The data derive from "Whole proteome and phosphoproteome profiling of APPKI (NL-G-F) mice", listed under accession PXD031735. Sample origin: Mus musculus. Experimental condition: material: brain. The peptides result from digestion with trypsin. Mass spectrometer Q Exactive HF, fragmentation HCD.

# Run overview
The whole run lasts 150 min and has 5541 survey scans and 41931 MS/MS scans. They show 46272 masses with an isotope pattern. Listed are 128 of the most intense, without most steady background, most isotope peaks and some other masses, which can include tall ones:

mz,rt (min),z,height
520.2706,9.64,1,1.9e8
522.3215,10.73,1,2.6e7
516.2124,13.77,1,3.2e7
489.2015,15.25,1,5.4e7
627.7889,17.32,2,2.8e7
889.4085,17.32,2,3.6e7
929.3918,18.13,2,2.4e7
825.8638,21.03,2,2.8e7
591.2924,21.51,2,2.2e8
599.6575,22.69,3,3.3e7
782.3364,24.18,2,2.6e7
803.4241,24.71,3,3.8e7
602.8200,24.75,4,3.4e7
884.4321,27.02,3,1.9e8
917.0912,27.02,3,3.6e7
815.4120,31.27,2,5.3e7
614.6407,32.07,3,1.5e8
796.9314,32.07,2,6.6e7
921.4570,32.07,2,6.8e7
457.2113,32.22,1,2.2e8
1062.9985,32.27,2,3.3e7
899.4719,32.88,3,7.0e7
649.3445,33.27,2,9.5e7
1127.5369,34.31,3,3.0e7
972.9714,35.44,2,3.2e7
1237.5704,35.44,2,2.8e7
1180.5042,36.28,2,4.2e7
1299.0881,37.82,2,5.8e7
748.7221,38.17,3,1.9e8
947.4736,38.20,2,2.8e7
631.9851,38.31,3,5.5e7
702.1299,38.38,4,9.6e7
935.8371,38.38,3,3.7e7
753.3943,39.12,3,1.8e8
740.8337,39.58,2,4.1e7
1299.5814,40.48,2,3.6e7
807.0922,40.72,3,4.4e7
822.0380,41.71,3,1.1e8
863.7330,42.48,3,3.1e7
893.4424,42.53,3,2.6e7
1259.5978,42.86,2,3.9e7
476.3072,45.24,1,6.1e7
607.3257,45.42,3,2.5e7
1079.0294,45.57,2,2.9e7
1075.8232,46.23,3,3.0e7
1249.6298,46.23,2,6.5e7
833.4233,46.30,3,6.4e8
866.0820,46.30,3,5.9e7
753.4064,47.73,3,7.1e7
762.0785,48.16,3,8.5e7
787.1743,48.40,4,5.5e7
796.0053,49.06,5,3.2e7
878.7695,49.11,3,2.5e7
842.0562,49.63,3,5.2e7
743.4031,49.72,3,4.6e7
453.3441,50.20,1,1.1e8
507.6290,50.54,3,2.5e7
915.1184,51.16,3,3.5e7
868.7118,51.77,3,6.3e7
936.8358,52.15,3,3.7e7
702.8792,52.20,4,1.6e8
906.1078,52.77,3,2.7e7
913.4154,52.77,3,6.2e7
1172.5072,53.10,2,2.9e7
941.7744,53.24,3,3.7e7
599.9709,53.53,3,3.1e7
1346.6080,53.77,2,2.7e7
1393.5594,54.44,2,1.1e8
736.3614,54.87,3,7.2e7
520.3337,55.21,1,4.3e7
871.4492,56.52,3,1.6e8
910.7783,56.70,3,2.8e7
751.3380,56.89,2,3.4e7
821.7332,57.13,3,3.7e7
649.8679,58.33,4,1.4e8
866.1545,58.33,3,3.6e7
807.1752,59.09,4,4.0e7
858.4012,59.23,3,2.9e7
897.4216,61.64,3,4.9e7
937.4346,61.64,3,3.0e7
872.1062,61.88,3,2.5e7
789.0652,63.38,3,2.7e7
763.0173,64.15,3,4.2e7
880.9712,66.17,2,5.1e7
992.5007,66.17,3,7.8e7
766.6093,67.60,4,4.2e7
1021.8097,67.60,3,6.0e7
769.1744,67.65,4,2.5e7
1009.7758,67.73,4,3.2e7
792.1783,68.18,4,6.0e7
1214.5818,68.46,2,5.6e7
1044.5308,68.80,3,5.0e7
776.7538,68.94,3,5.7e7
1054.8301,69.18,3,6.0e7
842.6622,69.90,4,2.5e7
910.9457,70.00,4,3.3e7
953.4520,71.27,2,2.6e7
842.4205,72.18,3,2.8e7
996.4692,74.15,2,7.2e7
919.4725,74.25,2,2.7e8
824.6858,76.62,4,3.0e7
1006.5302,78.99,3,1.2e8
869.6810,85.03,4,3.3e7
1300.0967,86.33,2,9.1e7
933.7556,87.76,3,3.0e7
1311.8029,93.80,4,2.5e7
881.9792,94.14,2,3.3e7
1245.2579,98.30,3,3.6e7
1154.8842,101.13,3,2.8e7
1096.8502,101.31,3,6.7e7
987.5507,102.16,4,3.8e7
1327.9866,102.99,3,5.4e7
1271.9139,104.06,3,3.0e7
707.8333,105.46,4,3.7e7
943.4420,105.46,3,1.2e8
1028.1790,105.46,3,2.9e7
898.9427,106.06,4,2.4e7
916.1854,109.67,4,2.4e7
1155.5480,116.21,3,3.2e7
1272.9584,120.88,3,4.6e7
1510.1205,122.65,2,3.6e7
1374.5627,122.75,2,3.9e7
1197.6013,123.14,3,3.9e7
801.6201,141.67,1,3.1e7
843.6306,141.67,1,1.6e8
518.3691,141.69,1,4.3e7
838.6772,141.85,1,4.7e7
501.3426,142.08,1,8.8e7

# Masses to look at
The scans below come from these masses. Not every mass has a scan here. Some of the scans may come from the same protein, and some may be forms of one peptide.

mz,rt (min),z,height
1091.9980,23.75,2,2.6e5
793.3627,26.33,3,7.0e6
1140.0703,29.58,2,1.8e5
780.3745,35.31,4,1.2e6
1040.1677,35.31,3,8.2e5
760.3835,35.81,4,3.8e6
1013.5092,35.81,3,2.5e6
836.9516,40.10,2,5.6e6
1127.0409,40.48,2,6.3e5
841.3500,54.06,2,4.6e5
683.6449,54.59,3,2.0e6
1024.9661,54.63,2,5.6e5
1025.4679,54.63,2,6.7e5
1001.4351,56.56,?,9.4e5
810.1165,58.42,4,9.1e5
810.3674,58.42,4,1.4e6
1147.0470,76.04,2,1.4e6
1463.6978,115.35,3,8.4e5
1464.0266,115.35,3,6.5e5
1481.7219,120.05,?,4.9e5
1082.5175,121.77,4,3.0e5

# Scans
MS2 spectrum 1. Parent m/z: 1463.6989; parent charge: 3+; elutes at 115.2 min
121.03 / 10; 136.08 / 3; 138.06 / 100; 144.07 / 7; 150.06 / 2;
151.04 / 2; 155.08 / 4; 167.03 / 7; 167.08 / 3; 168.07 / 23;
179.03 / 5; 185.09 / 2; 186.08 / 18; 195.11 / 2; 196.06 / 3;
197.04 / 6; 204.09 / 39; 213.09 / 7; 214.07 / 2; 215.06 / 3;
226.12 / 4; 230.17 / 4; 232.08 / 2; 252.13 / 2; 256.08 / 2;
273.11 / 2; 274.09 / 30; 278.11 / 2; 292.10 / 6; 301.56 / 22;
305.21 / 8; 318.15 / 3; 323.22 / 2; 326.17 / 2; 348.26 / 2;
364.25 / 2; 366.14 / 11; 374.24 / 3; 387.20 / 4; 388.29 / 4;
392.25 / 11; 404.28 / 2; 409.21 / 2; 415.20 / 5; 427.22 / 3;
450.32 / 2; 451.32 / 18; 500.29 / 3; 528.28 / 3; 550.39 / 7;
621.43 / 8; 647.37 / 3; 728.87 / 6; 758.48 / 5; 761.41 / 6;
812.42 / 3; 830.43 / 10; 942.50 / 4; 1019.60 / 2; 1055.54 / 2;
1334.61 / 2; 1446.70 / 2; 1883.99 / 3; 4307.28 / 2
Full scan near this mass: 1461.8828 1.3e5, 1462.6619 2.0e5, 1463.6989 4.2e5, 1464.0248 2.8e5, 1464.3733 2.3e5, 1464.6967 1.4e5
Interpreted peaks:
- 136.08: immonium Y
- 305.21: whole tag
- 364.25: a1
- 392.25: b1
- 451.32: y1
- 550.39: y2
- 621.43: y3
- 647.37: b4
- 758.48: y4
- 761.41: b5
- 830.43: b6-H3PO4
- 942.50: y14++
- 1019.60: y6
- 1055.54: b8-H3PO4
- 1883.99: y14
Candidates:
1) (tmtpro)-SPSANS(ph)PQSSAVS(ph)PTPDITSEPPGYIYSSNFHAVK(tmtpro) isolated at M+1 (prob. 0.35)
2) (tmtpro)-SPSANS(ph)PQSSAVSPT(ph)PDITSEPPGYIYSSNFHAVK(tmtpro) isolated at M+1 (prob. 0.20)
3) (tmtpro)-SPSANS(ph)PQSS(ph)AVSPTPDITSEPPGYIYSSNFHAVK(tmtpro) isolated at M+1 (prob. 0.10)
4) (tmtpro)-SPSANS(ph)PQS(ph)SAVSPTPDITSEPPGYIYSSNFHAVK(tmtpro) isolated at M+1 (prob. 0.05)
Localization is not certain.

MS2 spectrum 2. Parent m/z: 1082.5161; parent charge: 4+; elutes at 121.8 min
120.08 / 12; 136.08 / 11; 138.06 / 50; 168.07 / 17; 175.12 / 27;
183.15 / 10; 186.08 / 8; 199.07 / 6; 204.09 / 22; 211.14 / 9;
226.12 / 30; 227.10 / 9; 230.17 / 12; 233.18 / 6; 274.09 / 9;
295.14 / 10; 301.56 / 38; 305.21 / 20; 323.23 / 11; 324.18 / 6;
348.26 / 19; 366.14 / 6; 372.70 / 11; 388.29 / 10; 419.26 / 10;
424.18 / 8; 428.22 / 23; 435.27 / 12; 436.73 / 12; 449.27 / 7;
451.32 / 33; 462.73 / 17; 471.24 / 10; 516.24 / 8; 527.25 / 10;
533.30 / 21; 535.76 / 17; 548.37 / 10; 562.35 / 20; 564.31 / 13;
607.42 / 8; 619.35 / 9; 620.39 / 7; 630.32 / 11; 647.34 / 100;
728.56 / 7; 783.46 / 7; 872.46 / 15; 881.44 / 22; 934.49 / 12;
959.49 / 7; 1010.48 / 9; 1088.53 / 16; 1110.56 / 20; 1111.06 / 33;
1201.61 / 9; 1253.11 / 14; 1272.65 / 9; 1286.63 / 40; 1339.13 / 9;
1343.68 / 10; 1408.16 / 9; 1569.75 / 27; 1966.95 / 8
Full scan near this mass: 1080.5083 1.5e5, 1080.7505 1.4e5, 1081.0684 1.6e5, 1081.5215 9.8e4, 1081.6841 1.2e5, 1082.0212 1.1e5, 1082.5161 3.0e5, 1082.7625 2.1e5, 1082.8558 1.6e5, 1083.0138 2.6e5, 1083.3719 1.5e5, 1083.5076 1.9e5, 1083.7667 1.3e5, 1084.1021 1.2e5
Interpreted peaks:
- 120.08: immonium F
- 136.08: immonium Y
- 175.12: y1
- 183.15: internal IP-CO
- 211.14: internal IP
- 226.12: internal PQ
- 305.21: whole tag
- 419.26: b1
- 435.27: y3
- 533.30: b2
- 564.31: y4
- 619.35: a3
- 630.32: b3-NH3
- 647.34: b3
- 872.46: b5
- 881.44: y7
- 959.49: b6
- 1010.48: y8
- 1088.53: b7
- 1110.56: y18++
- 1111.06: y18++ iso1
- 1201.61: b8
- 1253.11: y21-H3PO4++
- 1272.65: b9
- 1286.63: y10
- 1339.13: y23-H3PO4++
- 1343.68: b10
- 1569.75: y13
- 1966.95: y16
Candidates:
1) (tmtpro)-NNNPQSELAAAHGDSES(ph)PRHFIPADYLESTEEFIR isolated at M+1 (prob. 0.80)
2) (tmtpro)-NNNPQSELAAAHGDS(ph)ESPRHFIPADYLESTEEFIR isolated at M+1 (prob. 0.10)
Localization is not certain.

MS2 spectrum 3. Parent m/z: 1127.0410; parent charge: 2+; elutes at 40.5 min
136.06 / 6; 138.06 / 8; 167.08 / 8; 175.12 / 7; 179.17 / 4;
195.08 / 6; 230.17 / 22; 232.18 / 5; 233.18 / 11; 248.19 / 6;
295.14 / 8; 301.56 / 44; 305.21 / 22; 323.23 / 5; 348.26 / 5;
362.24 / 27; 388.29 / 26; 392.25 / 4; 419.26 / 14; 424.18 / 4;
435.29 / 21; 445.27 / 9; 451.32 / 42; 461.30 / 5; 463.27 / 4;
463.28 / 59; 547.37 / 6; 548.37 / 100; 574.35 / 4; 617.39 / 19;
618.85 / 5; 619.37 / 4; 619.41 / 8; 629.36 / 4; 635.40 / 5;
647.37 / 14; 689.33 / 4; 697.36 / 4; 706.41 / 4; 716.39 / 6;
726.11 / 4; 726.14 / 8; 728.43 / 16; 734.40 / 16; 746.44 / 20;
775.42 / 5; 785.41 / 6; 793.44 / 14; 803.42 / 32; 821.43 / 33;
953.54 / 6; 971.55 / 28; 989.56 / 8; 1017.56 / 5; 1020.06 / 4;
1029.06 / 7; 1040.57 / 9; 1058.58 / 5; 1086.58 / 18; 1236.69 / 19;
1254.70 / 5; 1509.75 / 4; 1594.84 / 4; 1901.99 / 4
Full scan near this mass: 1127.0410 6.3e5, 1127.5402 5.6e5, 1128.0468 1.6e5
Interpreted peaks:
- 305.21: whole tag
- 362.24: b1
- 435.29: a2
- 445.27: b2-H2O
- 451.32: y1
- 463.28: b2
- 548.37: y2
- 617.39: y3-H3PO4
- 619.37: a4
- 629.36: b4-H2O
- 647.37: b4
- 697.36: y3-H2O
- 706.41: a5
- 716.39: b5-H2O
- 734.40: b5
- 746.44: y4-H3PO4
- 793.44: a6
- 803.42: b6-H2O
- 821.43: b6
- 971.55: y6-H3PO4
- 989.56: a8
- 1017.56: b8
- 1086.58: b9-H3PO4
Candidates:
1) (tmtpro)-GTPSSSPVS(ph)PQES(ph)PK(tmtpro) (prob. 0.65)
2) (tmtpro)-GTPSSS(ph)PVSPQES(ph)PK(tmtpro) (prob. 0.35)
Localization is not certain.

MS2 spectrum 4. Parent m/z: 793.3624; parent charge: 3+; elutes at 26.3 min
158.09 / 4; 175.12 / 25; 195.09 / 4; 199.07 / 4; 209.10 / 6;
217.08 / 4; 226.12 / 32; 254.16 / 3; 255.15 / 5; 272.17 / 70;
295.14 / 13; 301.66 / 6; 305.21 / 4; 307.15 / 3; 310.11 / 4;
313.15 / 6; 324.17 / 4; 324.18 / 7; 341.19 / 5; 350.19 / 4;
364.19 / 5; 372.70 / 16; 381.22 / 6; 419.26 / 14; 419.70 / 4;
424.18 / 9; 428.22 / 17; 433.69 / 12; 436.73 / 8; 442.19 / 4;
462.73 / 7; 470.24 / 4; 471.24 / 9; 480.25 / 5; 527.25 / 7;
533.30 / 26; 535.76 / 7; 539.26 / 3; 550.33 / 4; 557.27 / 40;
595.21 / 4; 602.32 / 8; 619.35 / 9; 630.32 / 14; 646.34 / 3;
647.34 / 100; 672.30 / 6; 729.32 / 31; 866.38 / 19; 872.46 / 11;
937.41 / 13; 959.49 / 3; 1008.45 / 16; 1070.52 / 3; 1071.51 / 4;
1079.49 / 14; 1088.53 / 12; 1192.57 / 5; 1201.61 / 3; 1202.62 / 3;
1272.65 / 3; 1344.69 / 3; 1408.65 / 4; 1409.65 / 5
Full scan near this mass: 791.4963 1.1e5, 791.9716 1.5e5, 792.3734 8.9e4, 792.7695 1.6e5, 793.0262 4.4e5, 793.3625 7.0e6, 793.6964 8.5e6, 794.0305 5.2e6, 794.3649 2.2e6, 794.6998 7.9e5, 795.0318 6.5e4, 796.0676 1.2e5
Interpreted peaks:
- 158.09: y1-NH3
- 175.12: y1
- 195.09: internal HG
- 199.07: internal SE-H2O
- 209.10: internal AH
- 217.08: internal SE
- 226.12: internal PQ
- 254.16: y2-H2O
- 255.15: y2-NH3
- 272.17: y2
- 295.14: internal PQS-H2O
- 305.21: whole tag
- 310.11: internal HGD
- 313.15: internal PQS
- 341.19: y3-H3PO4
- 419.26: b1
- 433.69: y8-H3PO4++
- 442.19: internal PQSE
- 470.24: y4-H3PO4
- 533.30: b2
- 557.27: y5-H3PO4
- 619.35: a3
- 630.32: b3-NH3
- 647.34: b3
- 672.30: y6-H3PO4
- 729.32: y7-H3PO4
- 866.38: y16++
- 872.46: b5
- 937.41: y9-H3PO4
- 959.49: b6
- 1008.45: y10-H3PO4
- 1070.52: b7-H2O
- 1071.51: b7-NH3
- 1079.49: y11-H3PO4
- 1088.53: b7
- 1192.57: y12-H3PO4
- 1201.61: b8
- 1202.62: b8 iso1
- 1272.65: b9
- 1408.65: y14-H3PO4
- 1409.65: y14-H3PO4 iso1
Candidates:
1) (tmtpro)-NNNPQSELAAAHGDSES(ph)PR (prob. 0.99)

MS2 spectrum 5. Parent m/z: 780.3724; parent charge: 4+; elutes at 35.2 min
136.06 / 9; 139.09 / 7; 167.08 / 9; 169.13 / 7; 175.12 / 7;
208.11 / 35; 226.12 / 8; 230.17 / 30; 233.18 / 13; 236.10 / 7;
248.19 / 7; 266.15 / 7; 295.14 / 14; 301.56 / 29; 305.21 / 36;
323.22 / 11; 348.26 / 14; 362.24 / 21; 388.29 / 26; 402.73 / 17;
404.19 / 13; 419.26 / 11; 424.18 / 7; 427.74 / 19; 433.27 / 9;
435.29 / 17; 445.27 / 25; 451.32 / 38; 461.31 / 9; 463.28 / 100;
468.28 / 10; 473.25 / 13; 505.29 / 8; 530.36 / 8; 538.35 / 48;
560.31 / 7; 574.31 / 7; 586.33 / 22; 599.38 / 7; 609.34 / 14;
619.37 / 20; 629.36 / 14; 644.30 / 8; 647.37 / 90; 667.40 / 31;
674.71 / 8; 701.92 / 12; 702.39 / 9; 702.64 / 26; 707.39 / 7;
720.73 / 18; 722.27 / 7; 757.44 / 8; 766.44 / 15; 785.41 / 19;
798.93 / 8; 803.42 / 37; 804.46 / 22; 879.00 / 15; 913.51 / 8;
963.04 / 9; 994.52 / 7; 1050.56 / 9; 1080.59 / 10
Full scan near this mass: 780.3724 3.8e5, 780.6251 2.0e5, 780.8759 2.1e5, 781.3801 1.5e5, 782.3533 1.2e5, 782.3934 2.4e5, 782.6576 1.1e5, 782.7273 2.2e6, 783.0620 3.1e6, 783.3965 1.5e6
Interpreted peaks:
- 226.12: internal PQ
- 305.21: whole tag
- 362.24: b1
- 402.73: y4++
- 435.29: a2
- 445.27: y6+++
- 451.32: y1
- 463.28: b2
- 530.36: internal PK(tmtpro)
- 538.35: y2
- 619.37: a4
- 629.36: b4-H2O
- 647.37: b4
- 701.92: y7-H3PO4++
- 766.44: y8-H3PO4++
- 803.42: b6-H3PO4
- 804.46: y4
- 879.00: y10-H3PO4++
Candidates:
1) (tmtpro)-GTPSSS(ph)PVS(ph)PQES(ph)PK(tmtpro)HESK(tmtpro) (prob. 0.90)
2) (tmtpro)-GTPSS(ph)SPVS(ph)PQES(ph)PK(tmtpro)HESK(tmtpro) (prob. 0.10)
Localization is not certain.

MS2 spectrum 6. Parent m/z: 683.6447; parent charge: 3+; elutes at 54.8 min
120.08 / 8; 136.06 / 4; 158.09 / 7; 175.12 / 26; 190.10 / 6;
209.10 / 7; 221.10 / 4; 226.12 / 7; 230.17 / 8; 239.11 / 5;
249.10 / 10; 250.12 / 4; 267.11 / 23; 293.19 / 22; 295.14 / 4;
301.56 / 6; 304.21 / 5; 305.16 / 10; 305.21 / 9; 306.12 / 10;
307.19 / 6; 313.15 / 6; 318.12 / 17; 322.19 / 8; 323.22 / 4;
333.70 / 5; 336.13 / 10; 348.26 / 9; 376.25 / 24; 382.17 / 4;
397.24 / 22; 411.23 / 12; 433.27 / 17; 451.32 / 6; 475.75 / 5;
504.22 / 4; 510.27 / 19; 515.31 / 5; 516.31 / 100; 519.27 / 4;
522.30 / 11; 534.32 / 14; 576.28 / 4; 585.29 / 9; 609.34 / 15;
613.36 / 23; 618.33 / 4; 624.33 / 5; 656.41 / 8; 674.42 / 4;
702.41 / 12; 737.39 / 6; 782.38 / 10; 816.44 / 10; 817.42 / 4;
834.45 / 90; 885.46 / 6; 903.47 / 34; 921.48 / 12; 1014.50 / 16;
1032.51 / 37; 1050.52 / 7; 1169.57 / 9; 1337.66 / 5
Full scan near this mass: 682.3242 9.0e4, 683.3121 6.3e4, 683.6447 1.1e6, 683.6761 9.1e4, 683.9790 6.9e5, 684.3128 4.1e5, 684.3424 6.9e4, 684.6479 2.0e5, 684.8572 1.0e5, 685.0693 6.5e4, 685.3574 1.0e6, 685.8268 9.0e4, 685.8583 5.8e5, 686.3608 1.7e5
Interpreted peaks:
- 120.08: immonium F
- 158.09: y1-NH3
- 175.12: y1
- 209.10: internal AH
- 226.12: internal PQ
- 239.11: internal HE-CO
- 249.10: internal HE-H2O
- 267.11: internal HE
- 295.14: internal PQS-H2O
- 305.16: y2-NH3
- 305.21: whole tag
- 313.15: internal PQS
- 322.19: y2
- 348.26: a1
- 376.25: b1
- 411.23: b6-H3PO4++
- 433.27: b2
- 475.75: b7-H3PO4++
- 516.31: b3-H3PO4
- 522.30: y4
- 585.29: y10-H3PO4++
- 609.34: y5
- 613.36: b4-H3PO4
- 737.39: y6
- 782.38: b5
- 816.44: y7-H2O
- 817.42: y7-NH3
- 834.45: y7
- 903.47: y8-H3PO4
- 1032.51: y9-H3PO4
- 1169.57: y10-H3PO4
- 1337.66: y12-H3PO4
Candidates:
1) (tmtpro)-AGT(ph)PAHES(ph)PQSSIFR (prob. 0.99)

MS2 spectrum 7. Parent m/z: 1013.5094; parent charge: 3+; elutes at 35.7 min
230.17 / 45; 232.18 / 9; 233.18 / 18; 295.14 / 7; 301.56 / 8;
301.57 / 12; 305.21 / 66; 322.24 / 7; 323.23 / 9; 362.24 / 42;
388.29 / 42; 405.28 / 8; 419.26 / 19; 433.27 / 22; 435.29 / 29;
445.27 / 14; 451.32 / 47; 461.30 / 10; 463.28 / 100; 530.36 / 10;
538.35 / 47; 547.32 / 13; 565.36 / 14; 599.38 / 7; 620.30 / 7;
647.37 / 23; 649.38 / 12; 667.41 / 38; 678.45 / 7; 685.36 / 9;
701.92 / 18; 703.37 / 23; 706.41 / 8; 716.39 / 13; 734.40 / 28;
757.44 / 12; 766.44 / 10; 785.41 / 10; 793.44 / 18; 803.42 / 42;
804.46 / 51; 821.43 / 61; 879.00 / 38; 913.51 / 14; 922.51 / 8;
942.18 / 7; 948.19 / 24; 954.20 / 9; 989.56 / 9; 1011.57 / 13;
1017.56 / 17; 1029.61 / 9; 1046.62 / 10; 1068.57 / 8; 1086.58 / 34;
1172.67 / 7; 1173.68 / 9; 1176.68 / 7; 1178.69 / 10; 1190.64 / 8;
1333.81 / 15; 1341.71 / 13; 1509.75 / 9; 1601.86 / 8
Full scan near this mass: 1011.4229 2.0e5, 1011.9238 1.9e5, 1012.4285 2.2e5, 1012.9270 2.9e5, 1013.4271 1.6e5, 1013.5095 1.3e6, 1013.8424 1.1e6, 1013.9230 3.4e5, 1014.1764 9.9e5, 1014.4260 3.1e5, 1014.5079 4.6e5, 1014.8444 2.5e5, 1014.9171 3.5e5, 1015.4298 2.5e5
Relative to scan 5, this peptide measures about 79.95 Da lighter. Recurring here: that scan's b1, b2, b4, y1, y2 and y4.
Interpreted peaks:
- 305.21: whole tag
- 362.24: b1
- 435.29: a2
- 445.27: b2-H2O
- 451.32: y1
- 463.28: b2
- 530.36: internal PK(tmtpro)
- 538.35: y2
- 647.37: b4
- 649.38: y3-H2O
- 701.92: y7-H3PO4++
- 706.41: a5
- 716.39: b5-H2O
- 734.40: b5
- 766.44: y8-H3PO4++
- 793.44: a6
- 803.42: b6-H2O
- 804.46: y4
- 821.43: b6
- 879.00: y10-H3PO4++
- 989.56: a8
- 1017.56: b8
- 1086.58: b9-H3PO4
- 1333.81: y6
Candidates:
1) (tmtpro)-GTPSSSPVS(ph)PQES(ph)PK(tmtpro)HESK(tmtpro) (prob. 0.98)

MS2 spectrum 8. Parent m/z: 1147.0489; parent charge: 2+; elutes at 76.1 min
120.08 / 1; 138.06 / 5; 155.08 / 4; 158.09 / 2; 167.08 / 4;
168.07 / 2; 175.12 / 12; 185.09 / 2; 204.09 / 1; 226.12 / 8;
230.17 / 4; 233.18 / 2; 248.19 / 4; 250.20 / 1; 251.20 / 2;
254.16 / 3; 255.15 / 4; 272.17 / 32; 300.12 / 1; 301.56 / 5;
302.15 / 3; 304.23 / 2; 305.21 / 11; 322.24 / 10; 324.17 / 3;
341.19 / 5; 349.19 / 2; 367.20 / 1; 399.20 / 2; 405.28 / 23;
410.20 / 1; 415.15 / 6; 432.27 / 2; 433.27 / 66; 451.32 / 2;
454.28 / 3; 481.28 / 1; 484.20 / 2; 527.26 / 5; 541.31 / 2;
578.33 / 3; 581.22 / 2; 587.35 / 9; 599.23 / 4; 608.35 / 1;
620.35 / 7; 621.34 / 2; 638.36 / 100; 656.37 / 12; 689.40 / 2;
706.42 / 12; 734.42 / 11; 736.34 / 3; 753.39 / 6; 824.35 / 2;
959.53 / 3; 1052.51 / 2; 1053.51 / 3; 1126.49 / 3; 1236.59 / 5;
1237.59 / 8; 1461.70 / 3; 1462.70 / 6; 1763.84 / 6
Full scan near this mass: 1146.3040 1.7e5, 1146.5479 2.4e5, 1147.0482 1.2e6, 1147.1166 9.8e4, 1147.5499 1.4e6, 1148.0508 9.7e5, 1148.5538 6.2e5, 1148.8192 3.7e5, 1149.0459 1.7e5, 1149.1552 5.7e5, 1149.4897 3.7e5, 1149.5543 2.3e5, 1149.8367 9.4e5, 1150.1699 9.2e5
Interpreted peaks:
- 120.08: immonium F
- 155.08: internal PG
- 158.09: y1-NH3
- 167.08: internal PS-H2O
- 175.12: y1
- 185.09: internal PS
- 226.12: internal PQ
- 254.16: y2-H2O
- 255.15: y2-NH3
- 272.17: y2
- 300.12: internal PSD
- 302.15: internal PGF
- 305.21: whole tag
- 341.19: y3-H3PO4
- 399.20: internal PGFP
- 405.28: a1
- 410.20: internal PQPS
- 415.15: internal PSDD
- 433.27: b1
- 454.28: y4-H3PO4
- 484.20: internal PSPSD
- 527.26: internal PGFPQ
- 541.31: y5-H3PO4
- 587.35: b3
- 599.23: internal PSPSDD
- 638.36: y6-H3PO4
- 706.42: a4
- 734.42: b4
- 736.34: y6
- 753.39: y7-H3PO4
- 959.53: b6
- 1052.51: y10-H3PO4
- 1053.51: y10-H3PO4 iso1
- 1236.59: y12-H3PO4
- 1461.70: y14-H3PO4
Candidates:
1) (tmtpro)-QPGFPQPSPSDDPSLS(ph)PR (prob. 0.99)

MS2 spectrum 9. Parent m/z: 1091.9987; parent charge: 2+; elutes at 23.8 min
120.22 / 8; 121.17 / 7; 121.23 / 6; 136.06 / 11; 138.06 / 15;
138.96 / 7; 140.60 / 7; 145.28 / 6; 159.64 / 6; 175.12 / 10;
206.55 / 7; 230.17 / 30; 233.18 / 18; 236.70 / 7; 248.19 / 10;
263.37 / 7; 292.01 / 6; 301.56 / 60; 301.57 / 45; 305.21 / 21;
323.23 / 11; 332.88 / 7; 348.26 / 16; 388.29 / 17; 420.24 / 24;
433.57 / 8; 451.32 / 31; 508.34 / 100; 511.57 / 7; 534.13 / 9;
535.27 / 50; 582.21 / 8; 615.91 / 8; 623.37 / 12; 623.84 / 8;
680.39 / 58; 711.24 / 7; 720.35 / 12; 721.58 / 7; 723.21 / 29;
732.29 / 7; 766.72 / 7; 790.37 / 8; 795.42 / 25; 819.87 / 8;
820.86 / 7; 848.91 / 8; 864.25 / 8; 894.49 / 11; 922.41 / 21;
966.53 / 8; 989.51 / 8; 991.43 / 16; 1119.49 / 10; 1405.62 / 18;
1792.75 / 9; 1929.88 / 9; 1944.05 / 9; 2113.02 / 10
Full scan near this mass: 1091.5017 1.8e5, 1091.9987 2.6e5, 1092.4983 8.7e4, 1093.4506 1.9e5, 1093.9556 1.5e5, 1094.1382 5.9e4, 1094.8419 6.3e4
Interpreted peaks:
- 305.21: whole tag
- 420.24: b1
- 451.32: y1
- 508.34: y2
- 535.27: b2
- 623.37: y3
- 680.39: y4
- 720.35: b4
- 795.42: y5
- 894.49: y6
- 922.41: b6
- 991.43: b7-H3PO4
- 1119.49: b8-H3PO4
Candidates:
1) (tmtpro)-DDGQSDS(ph)QAVDGDGK(tmtpro) isolated at M+1 (prob. 0.98)

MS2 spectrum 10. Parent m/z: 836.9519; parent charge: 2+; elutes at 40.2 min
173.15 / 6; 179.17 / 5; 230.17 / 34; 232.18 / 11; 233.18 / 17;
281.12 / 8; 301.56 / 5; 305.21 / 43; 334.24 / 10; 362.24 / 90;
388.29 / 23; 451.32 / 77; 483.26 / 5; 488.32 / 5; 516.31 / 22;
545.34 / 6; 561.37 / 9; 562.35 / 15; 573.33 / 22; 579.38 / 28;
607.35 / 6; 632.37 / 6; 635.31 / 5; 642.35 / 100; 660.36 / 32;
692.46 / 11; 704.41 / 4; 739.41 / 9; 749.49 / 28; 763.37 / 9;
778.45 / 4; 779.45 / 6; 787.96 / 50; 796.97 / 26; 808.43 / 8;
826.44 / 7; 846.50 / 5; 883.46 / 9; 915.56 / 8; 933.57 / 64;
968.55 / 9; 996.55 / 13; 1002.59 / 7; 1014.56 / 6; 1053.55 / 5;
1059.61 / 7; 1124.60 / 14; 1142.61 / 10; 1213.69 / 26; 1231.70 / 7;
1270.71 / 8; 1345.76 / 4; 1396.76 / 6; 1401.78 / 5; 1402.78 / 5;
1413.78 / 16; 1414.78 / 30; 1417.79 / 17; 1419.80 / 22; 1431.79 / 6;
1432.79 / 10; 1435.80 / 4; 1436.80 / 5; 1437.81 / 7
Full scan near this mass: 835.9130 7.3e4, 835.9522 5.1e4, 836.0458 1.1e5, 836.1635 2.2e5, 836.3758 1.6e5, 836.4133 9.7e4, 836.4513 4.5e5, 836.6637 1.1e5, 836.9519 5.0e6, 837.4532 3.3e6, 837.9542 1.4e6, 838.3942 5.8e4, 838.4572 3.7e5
Interpreted peaks:
- 305.21: whole tag
- 334.24: a1
- 362.24: b1
- 451.32: y1
- 483.26: internal PSGLQ
- 488.32: a3
- 516.31: b3
- 545.34: a4
- 561.37: y2-H2O
- 562.35: y2-NH3
- 573.33: b4
- 579.38: y2
- 607.35: y10-H3PO4++
- 642.35: b5-H3PO4
- 692.46: y3
- 739.41: b6-H3PO4
- 749.49: y4
- 787.96: precursor-H3PO4++
- 826.44: b7-H3PO4
- 883.46: b8-H3PO4
- 915.56: y6-H2O
- 933.57: y6
- 996.55: b9-H3PO4
- 1002.59: y7-H3PO4
- 1059.61: y8-H3PO4
- 1124.60: b10-H3PO4
- 1213.69: y10-H3PO4
Candidates:
1) (tmtpro)-GPGGS(ph)PSGLQK(tmtpro) (prob. 0.85)
2) (tmtpro)-GPGGSPS(ph)GLQK(tmtpro) (prob. 0.10)
Localization is not certain.

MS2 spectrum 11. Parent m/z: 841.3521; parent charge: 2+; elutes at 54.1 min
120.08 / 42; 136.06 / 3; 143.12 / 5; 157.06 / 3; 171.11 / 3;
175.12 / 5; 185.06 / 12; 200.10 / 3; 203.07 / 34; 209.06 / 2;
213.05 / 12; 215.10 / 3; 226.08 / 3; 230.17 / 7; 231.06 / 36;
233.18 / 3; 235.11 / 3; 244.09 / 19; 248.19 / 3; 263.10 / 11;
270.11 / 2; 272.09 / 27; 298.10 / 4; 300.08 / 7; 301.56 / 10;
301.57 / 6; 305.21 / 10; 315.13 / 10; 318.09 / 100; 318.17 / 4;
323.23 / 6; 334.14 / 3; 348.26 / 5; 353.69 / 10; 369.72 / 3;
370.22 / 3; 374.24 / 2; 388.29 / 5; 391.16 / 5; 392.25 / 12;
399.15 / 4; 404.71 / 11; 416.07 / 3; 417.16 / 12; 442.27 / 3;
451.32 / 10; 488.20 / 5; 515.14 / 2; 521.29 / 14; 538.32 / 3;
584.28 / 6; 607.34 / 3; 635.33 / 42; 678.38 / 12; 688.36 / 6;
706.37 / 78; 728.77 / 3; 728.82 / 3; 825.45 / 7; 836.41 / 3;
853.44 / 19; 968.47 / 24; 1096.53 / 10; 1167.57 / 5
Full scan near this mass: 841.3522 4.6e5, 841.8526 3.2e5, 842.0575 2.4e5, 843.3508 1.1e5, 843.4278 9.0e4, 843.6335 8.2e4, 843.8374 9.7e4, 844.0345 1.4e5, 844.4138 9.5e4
Interpreted peaks:
- 120.08: immonium F
- 143.12: internal AV-CO
- 171.11: internal AV
- 200.10: internal QA
- 203.07: y2-H3PO4
- 215.10: internal VD
- 226.08: internal EN-H2O
- 235.11: internal FD-CO
- 244.09: internal EN
- 263.10: internal FD
- 305.21: whole tag
- 315.13: internal ENA
- 318.09: y3-H3PO4
- 334.14: internal AFD
- 391.16: internal FDQ
- 392.25: b1
- 416.07: y3
- 417.16: y4-H3PO4
- 488.20: y5-H3PO4
- 515.14: y4
- 521.29: b2
- 607.34: a3
- 635.33: b3
- 678.38: a4
- 688.36: b4-H2O
- 706.37: b4
- 825.45: a5
- 836.41: b5-NH3
- 853.44: b5
- 968.47: b6
- 1096.53: b7
- 1167.57: b8
Candidates:
1) (tmtpro)-SENAFDQAVDS(ph)D (prob. 0.99)

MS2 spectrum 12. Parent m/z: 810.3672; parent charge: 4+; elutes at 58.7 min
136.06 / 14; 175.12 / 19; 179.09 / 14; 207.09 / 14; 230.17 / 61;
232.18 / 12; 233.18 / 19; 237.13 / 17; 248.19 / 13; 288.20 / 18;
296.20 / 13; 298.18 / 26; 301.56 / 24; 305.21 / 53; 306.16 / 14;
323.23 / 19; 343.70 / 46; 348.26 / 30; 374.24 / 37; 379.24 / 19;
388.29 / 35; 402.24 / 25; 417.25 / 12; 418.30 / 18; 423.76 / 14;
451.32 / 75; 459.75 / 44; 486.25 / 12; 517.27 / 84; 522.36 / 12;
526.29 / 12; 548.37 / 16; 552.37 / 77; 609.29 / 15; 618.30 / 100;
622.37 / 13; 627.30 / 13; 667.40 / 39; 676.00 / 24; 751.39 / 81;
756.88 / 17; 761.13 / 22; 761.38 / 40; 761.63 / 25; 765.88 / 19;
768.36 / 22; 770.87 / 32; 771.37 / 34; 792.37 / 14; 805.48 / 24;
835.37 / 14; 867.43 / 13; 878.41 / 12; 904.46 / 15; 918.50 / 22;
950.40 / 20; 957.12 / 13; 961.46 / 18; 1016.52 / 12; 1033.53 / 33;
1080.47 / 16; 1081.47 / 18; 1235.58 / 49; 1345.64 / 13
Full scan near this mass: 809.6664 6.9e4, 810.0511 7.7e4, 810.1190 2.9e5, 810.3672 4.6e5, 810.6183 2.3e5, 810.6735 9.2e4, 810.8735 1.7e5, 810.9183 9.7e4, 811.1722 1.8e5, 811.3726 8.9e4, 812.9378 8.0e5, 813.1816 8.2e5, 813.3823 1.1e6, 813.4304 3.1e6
Interpreted peaks:
- 237.13: internal VH
- 305.21: whole tag
- 402.24: b4++
- 418.30: b1
- 451.32: y1
- 459.75: b5++
- 517.27: b6++
- 552.37: y2
- 609.29: b8-H2O++
- 618.30: b8++
- 667.40: y3
- 751.39: y10-H3PO4++
- 770.87: b11-H3PO4++
- 771.37: b11-H3PO4++ iso1
- 918.50: b5
- 1016.52: y6
- 1033.53: b6
- 1235.58: b8
Candidates:
1) (tmtpro)-LNRDDDSDVHS(ph)PRYS(ph)FSDDTK(tmtpro) isolated at M+1 (prob. 0.70)
2) (tmtpro)-LNRDDDSDVHS(ph)PRYSFS(ph)DDTK(tmtpro) isolated at M+1 (prob. 0.20)
3) (tmtpro)-LNRDDDSDVHS(ph)PRY(ph)SFSDDTK(tmtpro) isolated at M+1 (prob. 0.05)
Localization is not certain.

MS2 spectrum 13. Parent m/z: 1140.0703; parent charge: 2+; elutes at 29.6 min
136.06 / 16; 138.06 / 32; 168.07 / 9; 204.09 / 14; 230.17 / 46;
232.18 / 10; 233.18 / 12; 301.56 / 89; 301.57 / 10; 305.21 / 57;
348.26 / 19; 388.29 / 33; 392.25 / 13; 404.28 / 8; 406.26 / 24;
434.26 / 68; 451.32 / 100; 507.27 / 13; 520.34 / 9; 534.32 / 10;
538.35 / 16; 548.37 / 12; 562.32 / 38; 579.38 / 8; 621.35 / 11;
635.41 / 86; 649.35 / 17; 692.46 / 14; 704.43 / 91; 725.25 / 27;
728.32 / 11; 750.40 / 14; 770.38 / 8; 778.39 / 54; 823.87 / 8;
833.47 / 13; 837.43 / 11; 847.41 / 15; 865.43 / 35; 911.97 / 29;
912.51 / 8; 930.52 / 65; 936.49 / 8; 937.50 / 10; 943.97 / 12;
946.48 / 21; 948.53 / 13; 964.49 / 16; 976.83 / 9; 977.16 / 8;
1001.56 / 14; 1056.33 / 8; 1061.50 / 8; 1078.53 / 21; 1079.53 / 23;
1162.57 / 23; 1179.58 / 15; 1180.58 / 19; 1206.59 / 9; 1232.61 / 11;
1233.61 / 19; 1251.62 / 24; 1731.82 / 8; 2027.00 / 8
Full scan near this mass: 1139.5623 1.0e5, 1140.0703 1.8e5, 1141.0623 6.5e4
Interpreted peaks:
- 305.21: whole tag
- 406.26: a1
- 434.26: b1
- 451.32: y1
- 520.34: y2-H2O
- 534.32: a2
- 538.35: y2
- 562.32: b2
- 621.35: a3
- 635.41: y3
- 649.35: b3
- 704.43: y4-H3PO4
- 750.40: a4
- 778.39: b4
- 833.47: y5-H3PO4
- 837.43: a5
- 847.41: b5-H2O
- 865.43: b5
- 930.52: y6-H3PO4
- 936.49: a6
- 937.50: a6 iso1
- 946.48: b6-H2O
- 964.49: b6
- 1001.56: y7-H3PO4
- 1061.50: b7-NH3
- 1078.53: b7
- 1079.53: b7 iso1
- 1179.58: b8
- 1180.58: b8 iso1
- 1232.61: b9-H2O
- 1233.61: b9-H2O iso1
Candidates:
1) (tmtpro)-EQSESVNTAPES(ph)PSK(tmtpro) isolated at M+1 (prob. 0.90)

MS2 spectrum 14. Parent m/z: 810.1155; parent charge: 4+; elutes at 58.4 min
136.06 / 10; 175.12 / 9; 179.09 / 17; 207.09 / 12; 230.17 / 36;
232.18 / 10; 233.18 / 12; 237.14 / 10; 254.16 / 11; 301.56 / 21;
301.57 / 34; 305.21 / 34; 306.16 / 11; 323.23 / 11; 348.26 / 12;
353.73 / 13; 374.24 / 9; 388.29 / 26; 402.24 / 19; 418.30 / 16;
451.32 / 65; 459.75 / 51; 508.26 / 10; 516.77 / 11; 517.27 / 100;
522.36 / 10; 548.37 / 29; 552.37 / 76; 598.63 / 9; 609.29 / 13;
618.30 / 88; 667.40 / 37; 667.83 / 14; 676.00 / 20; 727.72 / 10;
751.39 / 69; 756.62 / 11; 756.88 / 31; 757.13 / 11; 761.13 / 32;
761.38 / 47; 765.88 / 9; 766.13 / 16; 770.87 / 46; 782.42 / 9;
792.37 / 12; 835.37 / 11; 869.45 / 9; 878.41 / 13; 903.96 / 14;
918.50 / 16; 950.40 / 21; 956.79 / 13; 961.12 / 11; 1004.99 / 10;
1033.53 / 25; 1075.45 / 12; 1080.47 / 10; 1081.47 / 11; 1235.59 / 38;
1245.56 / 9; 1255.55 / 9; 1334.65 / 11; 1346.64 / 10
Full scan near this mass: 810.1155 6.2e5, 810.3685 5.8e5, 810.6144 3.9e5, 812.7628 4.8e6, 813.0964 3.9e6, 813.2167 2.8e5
Interpreted peaks:
- 237.14: internal VH
- 254.16: internal PR
- 305.21: whole tag
- 402.24: b4++
- 418.30: b1
- 451.32: y1
- 459.75: b5++
- 508.26: b6-H2O++
- 517.27: b6++
- 552.37: y2
- 609.29: b8-H2O++
- 618.30: b8++
- 667.40: y3
- 667.83: b9++
- 751.39: y10-H3PO4++
- 770.87: b11-H3PO4++
- 782.42: y4
- 869.45: y5
- 918.50: b5
- 1033.53: b6
- 1235.59: b8
- 1334.65: b9
Candidates:
1) (tmtpro)-LNRDDDSDVHS(ph)PRYS(ph)FSDDTK(tmtpro) (prob. 0.85)
2) (tmtpro)-LNRDDDSDVHS(ph)PRY(ph)SFSDDTK(tmtpro) (prob. 0.05)
3) (tmtpro)-LNRDDDSDVHS(ph)PRYSFS(ph)DDTK(tmtpro) (prob. 0.05)
Localization is not certain.

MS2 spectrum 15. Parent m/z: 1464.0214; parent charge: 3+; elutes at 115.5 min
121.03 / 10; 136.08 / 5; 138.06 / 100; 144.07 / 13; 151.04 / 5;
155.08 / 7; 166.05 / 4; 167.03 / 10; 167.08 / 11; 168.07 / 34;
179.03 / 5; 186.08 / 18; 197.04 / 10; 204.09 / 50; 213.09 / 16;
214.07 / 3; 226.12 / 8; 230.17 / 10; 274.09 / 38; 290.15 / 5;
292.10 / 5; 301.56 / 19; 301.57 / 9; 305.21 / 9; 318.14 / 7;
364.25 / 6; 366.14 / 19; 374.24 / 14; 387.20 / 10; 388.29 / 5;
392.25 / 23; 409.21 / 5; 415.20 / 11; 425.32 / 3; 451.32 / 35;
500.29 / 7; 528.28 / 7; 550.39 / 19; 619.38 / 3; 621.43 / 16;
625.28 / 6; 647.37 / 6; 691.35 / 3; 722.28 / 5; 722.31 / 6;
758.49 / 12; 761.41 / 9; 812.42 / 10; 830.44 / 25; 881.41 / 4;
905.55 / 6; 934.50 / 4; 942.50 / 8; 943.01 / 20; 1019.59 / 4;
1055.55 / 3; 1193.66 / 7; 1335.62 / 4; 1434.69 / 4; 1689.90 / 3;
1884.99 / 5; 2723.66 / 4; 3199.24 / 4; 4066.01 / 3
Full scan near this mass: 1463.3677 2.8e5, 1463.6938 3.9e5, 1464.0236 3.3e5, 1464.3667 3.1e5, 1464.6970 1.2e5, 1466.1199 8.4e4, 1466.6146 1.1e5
Interpreted peaks:
- 136.08: immonium Y
- 305.21: whole tag
- 318.14: internal PGY
- 364.25: a1
- 392.25: b1
- 415.20: internal PPGY
- 451.32: y1
- 528.28: internal PPGYI
- 550.39: y2
- 619.38: a4
- 621.43: y3
- 647.37: b4
- 691.35: internal PPGYIY
- 758.49: y4
- 761.41: b5
- 830.44: b6-H3PO4
- 905.55: y5
- 942.50: y14++
- 943.01: y14++ iso1
- 1019.59: y6
- 1055.55: b8-H3PO4
- 1193.66: y8
- 1689.90: y12
Candidates:
1) (tmtpro)-SPSANS(ph)PQSSAVS(ph)PTPDITSEPPGYIYSSNFHAVK(tmtpro) isolated at M+2 (prob. 0.35)
2) (tmtpro)-SPSANS(ph)PQSSAVSPT(ph)PDITSEPPGYIYSSNFHAVK(tmtpro) isolated at M+2 (prob. 0.20)
3) (tmtpro)-SPSANS(ph)PQSS(ph)AVSPTPDITSEPPGYIYSSNFHAVK(tmtpro) isolated at M+2 (prob. 0.10)
4) (tmtpro)-SPSANS(ph)PQSSAVSPTPDITS(ph)EPPGYIYSSNFHAVK(tmtpro) isolated at M+2 (prob. 0.10)
Localization is not certain.

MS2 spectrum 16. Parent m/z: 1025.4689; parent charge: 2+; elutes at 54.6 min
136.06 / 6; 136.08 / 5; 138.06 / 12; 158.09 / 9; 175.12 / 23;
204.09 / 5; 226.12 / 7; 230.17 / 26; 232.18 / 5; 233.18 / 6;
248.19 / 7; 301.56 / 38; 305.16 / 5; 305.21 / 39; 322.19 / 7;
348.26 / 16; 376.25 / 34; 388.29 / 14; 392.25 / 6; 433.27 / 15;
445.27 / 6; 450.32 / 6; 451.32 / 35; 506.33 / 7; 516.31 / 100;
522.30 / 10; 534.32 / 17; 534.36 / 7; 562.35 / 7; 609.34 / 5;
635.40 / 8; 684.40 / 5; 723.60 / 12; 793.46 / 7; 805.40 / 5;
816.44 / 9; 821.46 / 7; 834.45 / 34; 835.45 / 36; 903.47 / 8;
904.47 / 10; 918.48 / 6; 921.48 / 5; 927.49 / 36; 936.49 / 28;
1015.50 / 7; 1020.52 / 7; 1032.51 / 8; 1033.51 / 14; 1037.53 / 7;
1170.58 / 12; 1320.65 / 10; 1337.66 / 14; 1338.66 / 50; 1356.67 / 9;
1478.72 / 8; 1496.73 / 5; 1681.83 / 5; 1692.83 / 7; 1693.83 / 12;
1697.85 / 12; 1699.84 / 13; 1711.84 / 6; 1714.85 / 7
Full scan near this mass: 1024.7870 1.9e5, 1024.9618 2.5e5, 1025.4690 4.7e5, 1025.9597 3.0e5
Interpreted peaks:
- 158.09: y1-NH3
- 175.12: y1
- 305.16: y2-NH3
- 305.21: whole tag
- 322.19: y2
- 348.26: a1
- 376.25: b1
- 433.27: b2
- 516.31: b3-H3PO4
- 522.30: y4
- 609.34: y5
- 684.40: b5-H3PO4
- 816.44: y7-H2O
- 821.46: b6-H3PO4
- 834.45: y7
- 835.45: y7 iso1
- 903.47: y8-H3PO4
- 904.47: y8-H3PO4 iso1
- 1032.51: y9-H3PO4
- 1033.51: y9-H3PO4 iso1
- 1337.66: y12-H3PO4
- 1338.66: y12-H3PO4 iso1
Candidates:
1) (tmtpro)-AGT(ph)PAHES(ph)PQSSIFR isolated at M+1 (prob. 0.98)

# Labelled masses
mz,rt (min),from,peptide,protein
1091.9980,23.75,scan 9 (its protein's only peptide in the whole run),(tmtpro)-DDGQSDS(ph)QAVDGDGK(tmtpro) isolated at M+1,Chga (rests on one peptide)
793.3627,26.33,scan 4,(tmtpro)-NNNPQSELAAAHGDSES(ph)PR,Sorbs1
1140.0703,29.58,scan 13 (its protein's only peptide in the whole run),(tmtpro)-EQSESVNTAPES(ph)PSK(tmtpro) isolated at M+1,Brap (rests on one peptide)
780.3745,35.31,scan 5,(tmtpro)-GTPSSS(ph)PVS(ph)PQES(ph)PK(tmtpro)HESK(tmtpro) (site uncertain),Sorbs1
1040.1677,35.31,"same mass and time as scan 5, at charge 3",(tmtpro)-GTPSSS(ph)PVS(ph)PQES(ph)PK(tmtpro)HESK(tmtpro) (site uncertain),Sorbs1
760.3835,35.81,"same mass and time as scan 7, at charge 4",(tmtpro)-GTPSSSPVS(ph)PQES(ph)PK(tmtpro)HESK(tmtpro),Sorbs1
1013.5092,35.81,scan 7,(tmtpro)-GTPSSSPVS(ph)PQES(ph)PK(tmtpro)HESK(tmtpro),Sorbs1
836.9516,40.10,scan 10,(tmtpro)-GPGGS(ph)PSGLQK(tmtpro) (site uncertain),Ppp1r14a
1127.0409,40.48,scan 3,(tmtpro)-GTPSSSPVS(ph)PQES(ph)PK(tmtpro) (site uncertain),Sorbs1
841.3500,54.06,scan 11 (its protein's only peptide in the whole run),(tmtpro)-SENAFDQAVDS(ph)D,Entpd3 (rests on one peptide)
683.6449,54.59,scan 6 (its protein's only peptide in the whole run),(tmtpro)-AGT(ph)PAHES(ph)PQSSIFR,Fam13c (rests on one peptide)
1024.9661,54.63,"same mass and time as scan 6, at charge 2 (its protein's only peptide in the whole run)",(tmtpro)-AGT(ph)PAHES(ph)PQSSIFR,Fam13c (rests on one peptide)
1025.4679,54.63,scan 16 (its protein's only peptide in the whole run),(tmtpro)-AGT(ph)PAHES(ph)PQSSIFR isolated at M+1,Fam13c (rests on one peptide)
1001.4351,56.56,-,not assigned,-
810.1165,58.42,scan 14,(tmtpro)-LNRDDDSDVHS(ph)PRYS(ph)FSDDTK(tmtpro) (site uncertain),Sorbs1
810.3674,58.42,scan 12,(tmtpro)-LNRDDDSDVHS(ph)PRYS(ph)FSDDTK(tmtpro) isolated at M+1 (site uncertain),Sorbs1
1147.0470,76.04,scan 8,(tmtpro)-QPGFPQPSPSDDPSLS(ph)PR,Ppp1r14a
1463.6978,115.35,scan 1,(tmtpro)-SPSANS(ph)PQSSAVS(ph)PTPDITSEPPGYIYSSNFHAVK(tmtpro) isolated at M+1 (only a guess),"Sorbs1, if the peptide is right"
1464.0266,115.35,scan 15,(tmtpro)-SPSANS(ph)PQSSAVS(ph)PTPDITSEPPGYIYSSNFHAVK(tmtpro) isolated at M+2 (only a guess),"Sorbs1, if the peptide is right"
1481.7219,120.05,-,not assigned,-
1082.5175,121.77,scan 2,(tmtpro)-NNNPQSELAAAHGDSES(ph)PRHFIPADYLESTEEFIR isolated at M+1 (site uncertain),Sorbs1

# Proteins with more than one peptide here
- Scans 2, 3, 4, 5, 7, 12 and 14: 5 peptides of Sorbin and SH3 domain-containing protein 1 (Sorbs1, Q62417). These scans cover residues 50-68, 240-260 and 953-987 of its 1290 residues. Scans 1 and 15 may belong here too.
- Scans 8 and 10: 2 peptides of Protein phosphatase 1 regulatory subunit 14A (Ppp1r14a, Q91VC7). These scans cover residues 22-32 and 121-138 of its 147 residues.